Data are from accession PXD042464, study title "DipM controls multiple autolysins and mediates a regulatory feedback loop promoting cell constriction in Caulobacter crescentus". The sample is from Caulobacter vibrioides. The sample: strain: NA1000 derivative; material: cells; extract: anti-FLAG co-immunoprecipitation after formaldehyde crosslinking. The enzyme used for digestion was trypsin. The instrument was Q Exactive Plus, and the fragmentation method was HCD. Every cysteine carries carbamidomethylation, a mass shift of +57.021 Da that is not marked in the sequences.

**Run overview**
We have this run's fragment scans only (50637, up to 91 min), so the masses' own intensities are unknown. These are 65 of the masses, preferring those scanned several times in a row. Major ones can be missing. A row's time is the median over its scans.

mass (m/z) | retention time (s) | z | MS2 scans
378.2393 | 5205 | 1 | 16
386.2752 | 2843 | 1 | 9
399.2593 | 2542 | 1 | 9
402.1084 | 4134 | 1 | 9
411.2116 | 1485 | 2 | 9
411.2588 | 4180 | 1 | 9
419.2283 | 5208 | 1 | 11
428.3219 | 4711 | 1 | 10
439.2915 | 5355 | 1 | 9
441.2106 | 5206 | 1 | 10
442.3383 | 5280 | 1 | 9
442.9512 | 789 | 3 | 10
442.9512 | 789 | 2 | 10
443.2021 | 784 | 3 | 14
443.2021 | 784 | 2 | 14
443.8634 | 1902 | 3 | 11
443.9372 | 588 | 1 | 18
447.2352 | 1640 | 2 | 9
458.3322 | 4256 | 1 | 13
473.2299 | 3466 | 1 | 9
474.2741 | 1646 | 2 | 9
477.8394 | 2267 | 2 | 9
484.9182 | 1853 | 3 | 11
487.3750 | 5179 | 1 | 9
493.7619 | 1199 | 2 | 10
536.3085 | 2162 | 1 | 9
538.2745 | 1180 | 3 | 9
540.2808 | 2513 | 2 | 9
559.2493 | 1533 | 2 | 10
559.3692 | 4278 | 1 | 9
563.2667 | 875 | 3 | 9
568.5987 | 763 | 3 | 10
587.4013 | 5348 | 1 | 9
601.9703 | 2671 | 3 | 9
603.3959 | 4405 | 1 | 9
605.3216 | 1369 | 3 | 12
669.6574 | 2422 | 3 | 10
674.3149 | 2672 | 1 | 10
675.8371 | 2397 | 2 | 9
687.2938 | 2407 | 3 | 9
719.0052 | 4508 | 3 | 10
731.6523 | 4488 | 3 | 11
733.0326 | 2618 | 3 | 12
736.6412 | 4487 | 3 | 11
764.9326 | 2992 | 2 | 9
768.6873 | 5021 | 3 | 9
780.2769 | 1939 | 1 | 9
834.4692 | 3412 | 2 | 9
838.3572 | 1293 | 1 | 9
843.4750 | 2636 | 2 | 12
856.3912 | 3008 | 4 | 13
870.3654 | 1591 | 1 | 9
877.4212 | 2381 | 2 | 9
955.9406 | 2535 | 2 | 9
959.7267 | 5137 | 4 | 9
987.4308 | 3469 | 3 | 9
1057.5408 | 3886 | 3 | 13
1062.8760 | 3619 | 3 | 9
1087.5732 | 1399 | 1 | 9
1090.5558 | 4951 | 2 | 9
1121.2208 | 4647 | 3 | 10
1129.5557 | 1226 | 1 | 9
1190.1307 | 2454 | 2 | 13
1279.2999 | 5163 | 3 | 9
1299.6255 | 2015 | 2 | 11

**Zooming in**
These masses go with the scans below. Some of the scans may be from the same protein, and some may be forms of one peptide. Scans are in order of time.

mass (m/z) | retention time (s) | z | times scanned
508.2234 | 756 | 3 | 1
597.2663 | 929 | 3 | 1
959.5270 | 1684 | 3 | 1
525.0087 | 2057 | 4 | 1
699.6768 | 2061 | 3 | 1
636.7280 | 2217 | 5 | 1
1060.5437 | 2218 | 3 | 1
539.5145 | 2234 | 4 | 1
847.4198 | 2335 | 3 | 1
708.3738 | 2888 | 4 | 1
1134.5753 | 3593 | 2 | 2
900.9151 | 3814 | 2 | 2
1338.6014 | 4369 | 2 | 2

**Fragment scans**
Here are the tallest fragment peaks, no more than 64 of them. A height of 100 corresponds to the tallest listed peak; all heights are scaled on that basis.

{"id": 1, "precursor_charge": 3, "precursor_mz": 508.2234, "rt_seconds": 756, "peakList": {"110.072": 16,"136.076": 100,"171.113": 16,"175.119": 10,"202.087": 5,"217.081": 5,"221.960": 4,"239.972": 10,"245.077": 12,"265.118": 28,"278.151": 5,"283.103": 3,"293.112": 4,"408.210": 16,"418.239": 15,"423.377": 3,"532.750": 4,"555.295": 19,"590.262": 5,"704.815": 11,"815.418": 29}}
Peak annotations: 175.12: y1 +R, 418.24: y4 +ATA, 555.30: y5 +H, 278.15: y5²⁺, 815.42: y7 +PY, 408.21: y7²⁺, 293.11: b2 +YE, 265.12: a2, 217.08: int. ED-CO, 245.08: int. ED, 110.07: imm(H), 136.08: imm(Y)
Peptide call: YEDEGNPYHATAR - probable
Source protein: Methylcrotonyl-CoA carboxylase carboxyl transferase subunit (CCNA_02252, A0A0H3CBL1)

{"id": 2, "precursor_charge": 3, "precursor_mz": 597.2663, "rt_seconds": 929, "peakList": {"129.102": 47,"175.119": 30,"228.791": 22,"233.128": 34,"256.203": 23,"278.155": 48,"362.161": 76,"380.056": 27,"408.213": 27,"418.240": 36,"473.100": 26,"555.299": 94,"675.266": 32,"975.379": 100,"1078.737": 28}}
Relative to scan 1, the neutral mass is about 267.13 Da heavier. Shared peaks include scan 1's y1, y4, y5, y5²⁺ and y7²⁺.
Peak annotations: 175.12: y1 +R, 418.24: y4 +ATA, 555.30: y5 +H, 278.16: y5²⁺, 408.21: y7²⁺ +PY, 675.27: b5, 975.38: b8 +EGN
Peptide call: [-17.0265]-QRYEDEGNPYHATAR - probable
Source protein: Methylcrotonyl-CoA carboxylase carboxyl transferase subunit (CCNA_02252, A0A0H3CBL1)

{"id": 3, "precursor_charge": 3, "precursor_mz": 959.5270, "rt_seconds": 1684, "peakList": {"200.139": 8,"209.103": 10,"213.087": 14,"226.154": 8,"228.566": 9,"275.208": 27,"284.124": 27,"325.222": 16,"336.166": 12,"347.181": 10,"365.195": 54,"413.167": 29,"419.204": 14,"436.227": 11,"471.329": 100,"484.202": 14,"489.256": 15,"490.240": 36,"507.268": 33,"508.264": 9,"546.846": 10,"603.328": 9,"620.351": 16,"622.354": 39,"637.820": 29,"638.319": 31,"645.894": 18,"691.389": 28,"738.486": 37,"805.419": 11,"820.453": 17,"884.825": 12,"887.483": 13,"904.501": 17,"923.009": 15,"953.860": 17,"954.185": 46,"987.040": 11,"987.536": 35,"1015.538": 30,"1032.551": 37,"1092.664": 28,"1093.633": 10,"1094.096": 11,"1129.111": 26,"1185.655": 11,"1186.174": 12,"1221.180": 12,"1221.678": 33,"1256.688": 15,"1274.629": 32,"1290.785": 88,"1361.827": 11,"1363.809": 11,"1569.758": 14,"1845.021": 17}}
Peak annotations: 275.21: y2 +KK, 471.33: y4 +PV, 738.49: y7 +PAV, 1092.66: y10 +PKE, 546.85: y10²⁺, 1290.79: y12 +PT, 645.89: y12²⁺, 1361.83: y13 +A, 1845.02: y18, 923.01: y18²⁺, 987.04: y20²⁺ +GA, 1129.11: y23²⁺ +ANV, 1185.66: y24²⁺ +L, 1221.18: y25²⁺ +A, 1256.69: y26²⁺ +A, 365.20: b3 +QVH, 436.23: b4 +A, 507.27: b5 +A, 620.35: b6 +L, 691.39: b7 +A, 805.42: b8 +N, 904.50: b9 +V, 1032.55: b11 +GA, 347.18: b3-H2O, 419.20: b4-NH3, 489.26: b5-H2O, 490.24: b5-NH3, 603.33: b6-NH3, 887.48: b9-NH3, 1015.54: b11-NH3, 508.26: b11-NH3²⁺, 1569.76: b17-NH3, 200.14: a2, 953.86: parent-NH3³⁺, 209.10: int. HA, 213.09: int. PD, 226.15: int. PK, 284.12: int. APD, 325.22: int. PVK, 413.17: int. PDAE, 484.20: int. PDAEA, 622.35: int. PKEPAV, 1221.68: y25²⁺ 13C
Peptide call: QVHAALANVGAPDAEAAPTPKEPAVPVKK - secure
Source protein: ROS/MUCR transcriptional regulator MucR2 (mucR2, A0A0H3C684)

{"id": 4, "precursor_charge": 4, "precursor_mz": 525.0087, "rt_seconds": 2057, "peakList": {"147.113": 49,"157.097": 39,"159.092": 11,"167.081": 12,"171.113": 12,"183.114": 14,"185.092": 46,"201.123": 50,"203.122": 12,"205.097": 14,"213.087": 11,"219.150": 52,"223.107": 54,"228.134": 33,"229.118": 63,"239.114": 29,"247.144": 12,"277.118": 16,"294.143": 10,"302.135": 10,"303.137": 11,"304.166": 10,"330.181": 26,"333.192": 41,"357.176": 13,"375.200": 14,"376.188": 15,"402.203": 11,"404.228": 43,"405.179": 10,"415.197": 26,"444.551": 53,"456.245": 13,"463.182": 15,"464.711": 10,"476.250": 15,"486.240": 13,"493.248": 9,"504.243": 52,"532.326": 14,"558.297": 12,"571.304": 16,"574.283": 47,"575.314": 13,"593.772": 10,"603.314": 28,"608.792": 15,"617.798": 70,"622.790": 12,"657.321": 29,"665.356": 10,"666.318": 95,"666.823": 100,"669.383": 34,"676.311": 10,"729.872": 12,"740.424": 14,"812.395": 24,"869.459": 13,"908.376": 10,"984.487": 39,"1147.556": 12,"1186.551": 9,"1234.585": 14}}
Peak annotations: 147.11: y1 +K, 333.19: y2 +W, 404.23: y3 +A, 532.33: y4 +K, 669.38: y5 +H, 740.42: y6 +A, 869.46: y7 +E, 984.49: y8 +D, 1147.56: y9 +Y, 574.28: y9²⁺, 1234.59: y10 +S, 617.80: y10²⁺, 666.32: y11²⁺ +P, 444.55: y11³⁺, 229.12: b2 +VE, 376.19: b3 +F, 603.31: b6 +VGA, 608.79: y10-H2O²⁺, 657.32: y11-H2O²⁺, 201.12: a2, 157.10: int. VG, 167.08: int. PS-H2O, 185.09: int. PS, 219.15: int. FV-CO, 228.13: int. VGA, 247.14: int. FV, 277.12: int. EF, 304.17: int. FVG, 375.20: int. FVGA, 463.18: int. PSYD, 159.09: imm(W), 666.82: y11²⁺ 13C
Peptide call: VEFVGAYPSYDEAHKAWK - secure
Source protein: Inositol monophosphatase (CCNA_00309, A0A0H3C6H7)

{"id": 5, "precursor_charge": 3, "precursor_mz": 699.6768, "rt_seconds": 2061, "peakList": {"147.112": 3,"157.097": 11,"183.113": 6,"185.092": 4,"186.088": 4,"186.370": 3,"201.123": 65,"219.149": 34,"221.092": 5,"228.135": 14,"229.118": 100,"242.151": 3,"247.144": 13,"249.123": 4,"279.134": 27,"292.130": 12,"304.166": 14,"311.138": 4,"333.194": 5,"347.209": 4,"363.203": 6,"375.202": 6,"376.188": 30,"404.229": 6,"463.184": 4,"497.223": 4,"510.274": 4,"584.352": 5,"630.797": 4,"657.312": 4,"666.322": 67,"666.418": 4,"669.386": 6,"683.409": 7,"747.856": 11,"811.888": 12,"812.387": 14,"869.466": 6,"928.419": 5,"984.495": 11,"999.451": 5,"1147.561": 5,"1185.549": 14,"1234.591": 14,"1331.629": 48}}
The same neutral mass as scan 4, in a different charge state and at about the same time. The peaks in common include scan 4's y2, y3, y5, y7, y8, y9, y10 and y11²⁺.
Peak annotations: 147.11: y1 +K, 333.19: y2 +W, 404.23: y3 +A, 669.39: y5 +HK, 869.47: y7 +EA, 984.50: y8 +D, 1147.56: y9 +Y, 1234.59: y10 +S, 1331.63: y11 +P, 666.32: y11²⁺, 747.86: y12²⁺ +Y, 811.89: y14²⁺ +GA, 229.12: b2 +VE, 376.19: b3 +F, 657.31: y11-H2O²⁺, 201.12: a2, 157.10: int. VG, 185.09: int. PS, 219.15: int. FV-CO, 228.14: int. VGA, 247.14: int. FV, 292.13: int. GAY, 304.17: int. FVG, 375.20: int. FVGA, 463.18: int. PSYD, 812.39: y14²⁺ 13C
Peptide call: VEFVGAYPSYDEAHKAWK - secure
Source protein: Inositol monophosphatase (CCNA_00309, A0A0H3C6H7)

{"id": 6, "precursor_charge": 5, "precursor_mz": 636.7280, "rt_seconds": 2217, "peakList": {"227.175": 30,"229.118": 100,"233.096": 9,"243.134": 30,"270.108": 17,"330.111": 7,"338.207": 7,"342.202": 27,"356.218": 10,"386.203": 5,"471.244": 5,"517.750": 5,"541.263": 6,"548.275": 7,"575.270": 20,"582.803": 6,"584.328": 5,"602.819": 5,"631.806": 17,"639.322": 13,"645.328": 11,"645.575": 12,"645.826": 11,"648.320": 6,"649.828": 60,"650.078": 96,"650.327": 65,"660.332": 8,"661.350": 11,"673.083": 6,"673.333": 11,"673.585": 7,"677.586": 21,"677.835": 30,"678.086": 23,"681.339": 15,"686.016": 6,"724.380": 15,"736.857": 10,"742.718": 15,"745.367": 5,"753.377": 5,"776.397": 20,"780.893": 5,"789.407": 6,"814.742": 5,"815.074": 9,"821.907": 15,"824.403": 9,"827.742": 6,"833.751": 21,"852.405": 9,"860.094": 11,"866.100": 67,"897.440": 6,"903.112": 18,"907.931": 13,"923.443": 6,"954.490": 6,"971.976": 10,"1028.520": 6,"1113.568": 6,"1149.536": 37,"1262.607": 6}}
Peak annotations: 661.35: y5, 923.44: y7 +FD, 1149.54: y9 +PE, 575.27: y9²⁺, 639.32: y10²⁺ +K, 753.38: y12²⁺ +LD, 821.91: y13²⁺ +H, 548.28: y13³⁺, 907.93: y15²⁺ +GD, 971.98: y16²⁺ +K, 648.32: y16³⁺, 1028.52: y17²⁺ +I, 686.02: y17³⁺, 1113.57: y19²⁺ +GL, 742.72: y19³⁺, 776.40: y20³⁺ +T, 814.74: y21³⁺ +D, 833.75: y22³⁺ +G, 866.10: y23³⁺ +P, 229.12: b2 +VE, 342.20: b3 +I, 584.33: b5 +LE, 386.20: y3-H2O, 227.18: int. IL, 243.13: int. EI, 270.11: int. PGD, 338.21: int. EIL-H2O, 356.22: int. EIL, 541.26: int. PGDTGL, 815.07: y21³⁺ 13C
Peptide call: VEILEPGDTGLIKGDHLDKPEFDKEQEK - secure
Source protein: DNA-directed RNA polymerase subunit beta' (rpoC, Q9AAU1)

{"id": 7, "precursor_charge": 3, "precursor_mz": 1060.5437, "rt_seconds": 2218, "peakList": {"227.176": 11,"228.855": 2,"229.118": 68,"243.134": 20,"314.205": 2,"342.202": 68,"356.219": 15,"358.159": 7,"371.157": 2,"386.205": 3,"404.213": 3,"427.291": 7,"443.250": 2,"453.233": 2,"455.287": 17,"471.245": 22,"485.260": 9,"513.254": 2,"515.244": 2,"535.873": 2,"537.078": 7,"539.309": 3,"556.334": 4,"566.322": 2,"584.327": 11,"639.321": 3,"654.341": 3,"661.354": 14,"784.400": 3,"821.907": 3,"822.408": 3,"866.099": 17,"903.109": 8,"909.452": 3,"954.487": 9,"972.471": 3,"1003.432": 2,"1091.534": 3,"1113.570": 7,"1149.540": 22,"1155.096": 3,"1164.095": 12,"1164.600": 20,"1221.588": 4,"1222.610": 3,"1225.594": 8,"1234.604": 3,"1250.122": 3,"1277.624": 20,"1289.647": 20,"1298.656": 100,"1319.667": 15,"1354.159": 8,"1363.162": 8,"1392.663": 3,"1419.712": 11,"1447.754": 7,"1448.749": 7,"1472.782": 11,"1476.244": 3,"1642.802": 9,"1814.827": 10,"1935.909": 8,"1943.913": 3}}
The same neutral mass as scan 6, at another charge and at about the same time. The peaks in common include that scan's b2, b3, b5, y5, y9, y10²⁺, y13²⁺ and y19²⁺.
Peak annotations: 404.21: y3 +QEK, 661.35: y5 +KE, 1149.54: y9, 1277.62: y10 +K, 639.32: y10²⁺, 1392.66: y11 +D, 1642.80: y13 +HL, 821.91: y13²⁺, 1113.57: y19²⁺, 1164.10: y20²⁺ +T, 1250.12: y22²⁺ +GD, 1298.66: y23²⁺ +P, 1363.16: y24²⁺ +E, 1419.71: y25²⁺ +L, 1476.24: y26²⁺ +I, 229.12: b2 +VE, 342.20: b3 +I, 455.29: b4 +L, 584.33: b5 +E, 954.49: b9, 386.21: y3-H2O, 515.24: y4-H2O, 1155.10: y20-H2O²⁺, 1289.65: y23-H2O²⁺, 1354.16: y24-H2O²⁺, 566.32: b5-H2O, 314.21: a3, 427.29: a4, 556.33: a5, 227.18: int. IL, 243.13: int. EI, 356.22: int. EIL, 371.16: int. PGDT, 485.26: int. EILE, 822.41: y13²⁺ 13C, 1164.60: y20²⁺ 13C
Peptide call: VEILEPGDTGLIKGDHLDKPEFDKEQEK - secure
Source protein: DNA-directed RNA polymerase subunit beta' (rpoC, Q9AAU1)

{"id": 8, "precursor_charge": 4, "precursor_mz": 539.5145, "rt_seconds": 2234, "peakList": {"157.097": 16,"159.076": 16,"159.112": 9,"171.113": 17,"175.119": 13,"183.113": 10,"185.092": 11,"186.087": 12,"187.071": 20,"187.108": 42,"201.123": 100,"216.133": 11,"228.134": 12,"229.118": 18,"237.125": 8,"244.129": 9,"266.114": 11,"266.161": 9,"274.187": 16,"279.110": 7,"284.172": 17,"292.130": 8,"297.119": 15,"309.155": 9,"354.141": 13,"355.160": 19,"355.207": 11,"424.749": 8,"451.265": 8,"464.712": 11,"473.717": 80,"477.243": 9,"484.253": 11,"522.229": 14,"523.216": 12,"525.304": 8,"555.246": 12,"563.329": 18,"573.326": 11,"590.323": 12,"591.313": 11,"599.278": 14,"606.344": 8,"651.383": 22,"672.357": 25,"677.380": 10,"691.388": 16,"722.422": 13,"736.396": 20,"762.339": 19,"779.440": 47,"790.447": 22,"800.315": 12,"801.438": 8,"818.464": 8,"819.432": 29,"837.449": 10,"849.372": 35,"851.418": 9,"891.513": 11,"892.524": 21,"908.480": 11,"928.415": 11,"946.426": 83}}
Peak annotations: 284.17: y2 +HK, 355.21: y3 +A, 484.25: y4 +E, 599.28: y5 +D, 762.34: y6 +Y, 849.37: y7 +S, 946.43: y8 +P, 473.72: y8²⁺, 555.25: y9²⁺ +Y, 229.12: b2 +DL, 672.36: b6, 819.43: b7 +F, 266.16: y2-H2O, 928.42: y8-H2O, 464.71: y8-H2O²⁺, 525.30: b5-H2O, 201.12: a2, 157.10: int. VG, 185.09: int. PS, 216.13: int. SK, 228.13: int. VGA, 292.13: int. GAY
Peptide call: DLSKVEFVGAYPSYDEAHK - secure
Source protein: Inositol monophosphatase (CCNA_00309, A0A0H3C6H7)

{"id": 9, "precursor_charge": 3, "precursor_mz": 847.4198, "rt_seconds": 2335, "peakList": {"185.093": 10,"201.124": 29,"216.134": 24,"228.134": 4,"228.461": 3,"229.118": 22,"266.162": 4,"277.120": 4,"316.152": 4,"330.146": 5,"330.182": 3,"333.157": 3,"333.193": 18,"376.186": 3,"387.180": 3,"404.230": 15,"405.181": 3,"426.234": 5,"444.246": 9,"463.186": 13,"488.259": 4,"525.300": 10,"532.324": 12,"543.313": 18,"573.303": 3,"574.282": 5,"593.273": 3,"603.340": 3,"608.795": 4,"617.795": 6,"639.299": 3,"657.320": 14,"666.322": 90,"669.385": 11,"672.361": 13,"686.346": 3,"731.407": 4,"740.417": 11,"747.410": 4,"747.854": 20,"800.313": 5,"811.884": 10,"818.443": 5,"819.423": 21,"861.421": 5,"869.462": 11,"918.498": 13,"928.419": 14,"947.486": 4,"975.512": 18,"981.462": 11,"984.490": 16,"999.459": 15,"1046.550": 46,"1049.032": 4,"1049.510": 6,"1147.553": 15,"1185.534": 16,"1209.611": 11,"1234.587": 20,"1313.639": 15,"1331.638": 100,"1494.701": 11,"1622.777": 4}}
Compared with scan 8, the neutral mass is about 385.21 Da heavier. Recurring here: scan 8's b2, b6 and b7. Moved by the same mass: that scan's y2 to 669.39 (y5 here), y3 to 740.42 (y6 here), y4 to 869.46 (y7 here), y5 to 984.49 (y8 here), y6 to 1147.55 (y9 here).
Peak annotations: 333.19: y2 +WK, 404.23: y3 +A, 532.32: y4 +K, 669.39: y5 +H, 740.42: y6 +A, 869.46: y7 +E, 984.49: y8 +D, 1147.55: y9 +Y, 574.28: y9²⁺, 1234.59: y10 +S, 617.80: y10²⁺, 1331.64: y11 +P, 666.32: y11²⁺, 1494.70: y12 +Y, 747.85: y12²⁺, 1622.78: y14 +GA, 811.88: y14²⁺, 861.42: y15²⁺ +V, 229.12: b2 +DL, 316.15: b3 +S, 444.25: b4 +K, 543.31: b5 +V, 672.36: b6 +E, 819.42: b7 +F, 918.50: b8 +V, 975.51: b9 +G, 488.26: b9²⁺, 1046.55: b10 +A, 1209.61: b11 +Y, 608.80: y10-H2O²⁺, 1313.64: y11-H2O, 657.32: y11-H2O²⁺, 426.23: b4-H2O, 525.30: b5-H2O, 201.12: a2, 185.09: int. PS, 216.13: int. SK, 228.13: int. VGA, 266.16: int. HK, 277.12: int. EF, 376.19: int. VEF, 463.19: int. PSYD
Peptide call: DLSKVEFVGAYPSYDEAHKAWK - secure
Source protein: Inositol monophosphatase (CCNA_00309, A0A0H3C6H7)

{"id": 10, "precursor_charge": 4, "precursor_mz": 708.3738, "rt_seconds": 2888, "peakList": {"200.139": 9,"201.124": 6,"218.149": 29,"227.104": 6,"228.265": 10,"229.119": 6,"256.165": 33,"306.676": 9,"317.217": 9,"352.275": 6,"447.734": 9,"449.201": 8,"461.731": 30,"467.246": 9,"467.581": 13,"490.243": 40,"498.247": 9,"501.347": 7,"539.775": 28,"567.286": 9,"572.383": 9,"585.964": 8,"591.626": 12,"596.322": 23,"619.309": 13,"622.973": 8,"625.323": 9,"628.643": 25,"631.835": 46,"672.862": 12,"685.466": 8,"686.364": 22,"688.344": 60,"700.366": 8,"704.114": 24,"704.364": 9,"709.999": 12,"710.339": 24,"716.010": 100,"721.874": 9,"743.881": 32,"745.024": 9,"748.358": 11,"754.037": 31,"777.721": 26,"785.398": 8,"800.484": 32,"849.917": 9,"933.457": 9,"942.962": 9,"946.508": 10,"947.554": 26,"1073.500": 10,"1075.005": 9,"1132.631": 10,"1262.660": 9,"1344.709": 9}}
Peak annotations: 218.15: y2 +AK, 317.22: y3 +V, 501.35: y5 +AL, 572.38: y6 +A, 685.47: y7 +L, 800.48: y8 +D, 947.55: y9 +F, 1132.63: y11 +GQ, 1344.71: y13 +PD, 672.86: y13²⁺, 777.72: y23³⁺, 688.34: b6, 785.40: b7 +P, 461.73: b8²⁺ +H, 490.24: b9²⁺ +G, 539.78: b10²⁺ +V, 596.32: b11²⁺ +I, 1262.66: b12 +A, 631.84: b12²⁺, 700.37: b13²⁺ +H, 467.25: b13³⁺, 743.88: b14²⁺ +S, 849.92: b16²⁺ +PD, 585.96: b17³⁺ +G, 628.64: b18³⁺ +Q, 1073.50: b20²⁺ +FD, 716.01: b20³⁺, 200.14: y2-H2O, 201.12: y2-NH3, 946.51: y19-NH3²⁺, 933.46: b18-H2O²⁺, 704.11: parent-NH3⁴⁺, 229.12: int. DL, 256.17: int. LAA, 467.58: b13³⁺ 13C, 704.36: parent-NH3⁴⁺ 13C
Peptide call: IRETGMPHGVIAHSPDGQFDLAALVAK - secure
Source protein: Carbamoyl phosphate synthase small chain (carA, Q9A4J7)

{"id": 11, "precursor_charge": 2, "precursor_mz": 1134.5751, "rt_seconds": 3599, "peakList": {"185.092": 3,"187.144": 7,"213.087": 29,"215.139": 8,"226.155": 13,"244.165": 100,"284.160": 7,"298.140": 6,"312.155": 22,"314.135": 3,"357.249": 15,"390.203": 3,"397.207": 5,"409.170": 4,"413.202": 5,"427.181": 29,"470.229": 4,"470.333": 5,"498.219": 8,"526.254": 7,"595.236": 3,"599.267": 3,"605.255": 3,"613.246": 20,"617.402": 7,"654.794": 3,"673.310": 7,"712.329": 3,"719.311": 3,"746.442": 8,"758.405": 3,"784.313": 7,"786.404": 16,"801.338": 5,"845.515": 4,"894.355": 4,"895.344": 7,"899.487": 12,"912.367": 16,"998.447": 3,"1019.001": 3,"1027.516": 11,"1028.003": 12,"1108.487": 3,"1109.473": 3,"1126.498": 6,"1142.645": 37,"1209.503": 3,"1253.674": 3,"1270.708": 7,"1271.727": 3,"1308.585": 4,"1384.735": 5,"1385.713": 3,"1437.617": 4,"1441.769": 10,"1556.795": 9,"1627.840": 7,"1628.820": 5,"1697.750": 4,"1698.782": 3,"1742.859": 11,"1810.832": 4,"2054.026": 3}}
Peak annotations: 244.17: y2 +PK, 357.25: y3 +I, 470.33: y4 +L, 617.40: y5 +F, 746.44: y6 +E, 845.52: y7 +V, 1142.65: y10 +PEA, 1270.71: y11 +Q, 1384.74: y12 +N, 1441.77: y13 +G, 1556.80: y14 +D, 1627.84: y15 +A, 1742.86: y16 +D, 2054.03: y19 +PDV, 1027.52: y19²⁺, 215.14: b2 +IT, 998.45: b10, 1126.50: b11 +Q, 226.16: y2-H2O, 1253.67: y11-NH3, 1019.00: y19-NH3²⁺, 1108.49: b11-H2O, 1109.47: b11-NH3, 187.14: a2, 185.09: int. PD-CO, 213.09: int. PD, 298.14: int. PEA, 312.16: int. PDV, 314.14: int. TPD, 390.20: int. EFL, 397.21: int. PEAV, 413.20: int. TPDV, 427.18: int. PDVD, 498.22: int. PDVDA, 526.25: int. PEAVE, 613.25: int. PDVDAD
Peptide call: ITPDVDADGNQPEAVEFLIPK - secure
Source protein: DNA-directed RNA polymerase subunit beta' (rpoC, Q9AAU1)

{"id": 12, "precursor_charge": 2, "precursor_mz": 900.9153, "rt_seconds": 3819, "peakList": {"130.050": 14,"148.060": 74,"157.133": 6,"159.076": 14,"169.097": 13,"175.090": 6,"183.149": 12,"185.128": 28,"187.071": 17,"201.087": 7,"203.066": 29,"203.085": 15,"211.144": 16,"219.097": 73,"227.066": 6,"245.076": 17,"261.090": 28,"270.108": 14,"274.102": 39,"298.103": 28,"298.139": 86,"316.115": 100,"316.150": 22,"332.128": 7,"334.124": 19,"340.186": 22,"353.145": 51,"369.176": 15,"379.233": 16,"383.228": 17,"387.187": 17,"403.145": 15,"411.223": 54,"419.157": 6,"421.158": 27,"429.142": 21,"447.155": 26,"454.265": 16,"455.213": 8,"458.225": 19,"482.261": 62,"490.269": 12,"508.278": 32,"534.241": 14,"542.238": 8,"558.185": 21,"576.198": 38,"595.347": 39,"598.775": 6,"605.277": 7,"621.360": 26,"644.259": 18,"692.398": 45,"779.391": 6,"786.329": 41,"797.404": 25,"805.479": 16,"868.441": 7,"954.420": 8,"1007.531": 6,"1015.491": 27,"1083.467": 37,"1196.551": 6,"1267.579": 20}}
Peak annotations: 148.06: y1 +E, 219.10: y2 +A, 334.12: y3 +D, 421.16: y4 +S, 534.24: y5 +L, 605.28: y6 +A, 1015.49: y10, 245.08: b2 +ED, 316.12: b3 +A, 447.16: b4 +M, 576.20: b5 +E, 786.33: b7 +PL, 954.42: b9 +PA, 1083.47: b10 +E, 1196.55: b11 +I, 1267.58: b12 +A, 130.05: y1-H2O, 201.09: y2-H2O, 403.15: y4-H2O, 227.07: b2-H2O, 298.10: b3-H2O, 429.14: b4-H2O, 558.19: b5-H2O, 419.16: a4, 157.13: int. IA-CO, 159.08: int. DA-CO, 169.10: int. PA, 175.09: int. AM-CO, 183.15: int. PL-CO, 185.13: int. IA, 187.07: int. DA, 203.07: int. SD, 203.09: int. AM, 211.14: int. PL, 261.09: int. ME, 274.10: int. SDA, 298.14: int. PAE, 316.15: int. LSD, 332.13: int. AME, 340.19: int. EPL, 379.23: int. PLPA, 387.19: int. ALSD, 411.22: int. LPAE, 482.26: int. PAEIA, 508.28: int. PLPAE, 595.35: int. PAEIAL, 621.36: int. PLPAEI
Peptide call: EDAMEPLPAEIALSDAE - secure
Source protein: DNA-directed RNA polymerase subunit beta' (rpoC, Q9AAU1)

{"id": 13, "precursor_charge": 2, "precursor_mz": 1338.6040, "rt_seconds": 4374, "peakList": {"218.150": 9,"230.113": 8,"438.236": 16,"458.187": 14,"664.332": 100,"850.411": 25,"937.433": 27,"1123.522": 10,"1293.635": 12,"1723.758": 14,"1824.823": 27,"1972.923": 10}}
Peak annotations: 218.15: y2 +AK, 438.24: y4 +GY, 664.33: y6 +PE, 850.41: y7 +W, 1123.52: y9 +WS, 1293.64: y11 +GL, 1824.82: y15, 458.19: b5-H2O, 230.11: int. TQ
Peptide call: DASTTQTFTWDEGLWSWPEGYAK - probable
Source protein: Carbamoyl phosphate synthase small chain (carA, Q9A4J7)

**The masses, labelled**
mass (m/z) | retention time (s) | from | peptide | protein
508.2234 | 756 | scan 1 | YEDEGNPYHATAR | Methylcrotonyl-CoA carboxylase carboxyl transferase subunit (A0A0H3CBL1)
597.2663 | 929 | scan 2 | [-17.0265]-QRYEDEGNPYHATAR | Methylcrotonyl-CoA carboxylase carboxyl transferase subunit (A0A0H3CBL1)
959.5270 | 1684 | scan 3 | QVHAALANVGAPDAEAAPTPKEPAVPVKK | mucR2
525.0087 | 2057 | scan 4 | VEFVGAYPSYDEAHKAWK | Inositol monophosphatase (A0A0H3C6H7)
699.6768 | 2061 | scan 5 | VEFVGAYPSYDEAHKAWK | Inositol monophosphatase (A0A0H3C6H7)
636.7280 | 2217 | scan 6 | VEILEPGDTGLIKGDHLDKPEFDKEQEK | rpoC
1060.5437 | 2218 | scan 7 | VEILEPGDTGLIKGDHLDKPEFDKEQEK | rpoC
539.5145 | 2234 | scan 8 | DLSKVEFVGAYPSYDEAHK | Inositol monophosphatase (A0A0H3C6H7)
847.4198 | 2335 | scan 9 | DLSKVEFVGAYPSYDEAHKAWK | Inositol monophosphatase (A0A0H3C6H7)
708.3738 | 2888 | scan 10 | IRETGMPHGVIAHSPDGQFDLAALVAK | carA
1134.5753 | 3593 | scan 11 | ITPDVDADGNQPEAVEFLIPK | rpoC
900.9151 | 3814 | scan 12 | EDAMEPLPAEIALSDAE | rpoC
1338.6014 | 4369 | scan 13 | DASTTQTFTWDEGLWSWPEGYAK | carA

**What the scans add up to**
- Scans 1 and 2: 2 peptides of Methylcrotonyl-CoA carboxylase carboxyl transferase subunit (CCNA_02252, A0A0H3CBL1). These scans cover residues 478-492 of its 530 residues.
- Scans 4, 5, 8 and 9: 3 peptides of Inositol monophosphatase (CCNA_00309, A0A0H3C6H7). These scans cover residues 28-49 of its 77 residues.
- Scans 6, 7, 11 and 12: 3 peptides of DNA-directed RNA polymerase subunit beta' (rpoC, Q9AAU1). These scans cover residues 1168-1188, 1260-1287 and 1380-1396 of its 1396 residues.
- Scans 10 and 13: 2 peptides of Carbamoyl phosphate synthase small chain (carA, Q9A4J7). These scans cover residues 132-158 and 173-195 of its 388 residues.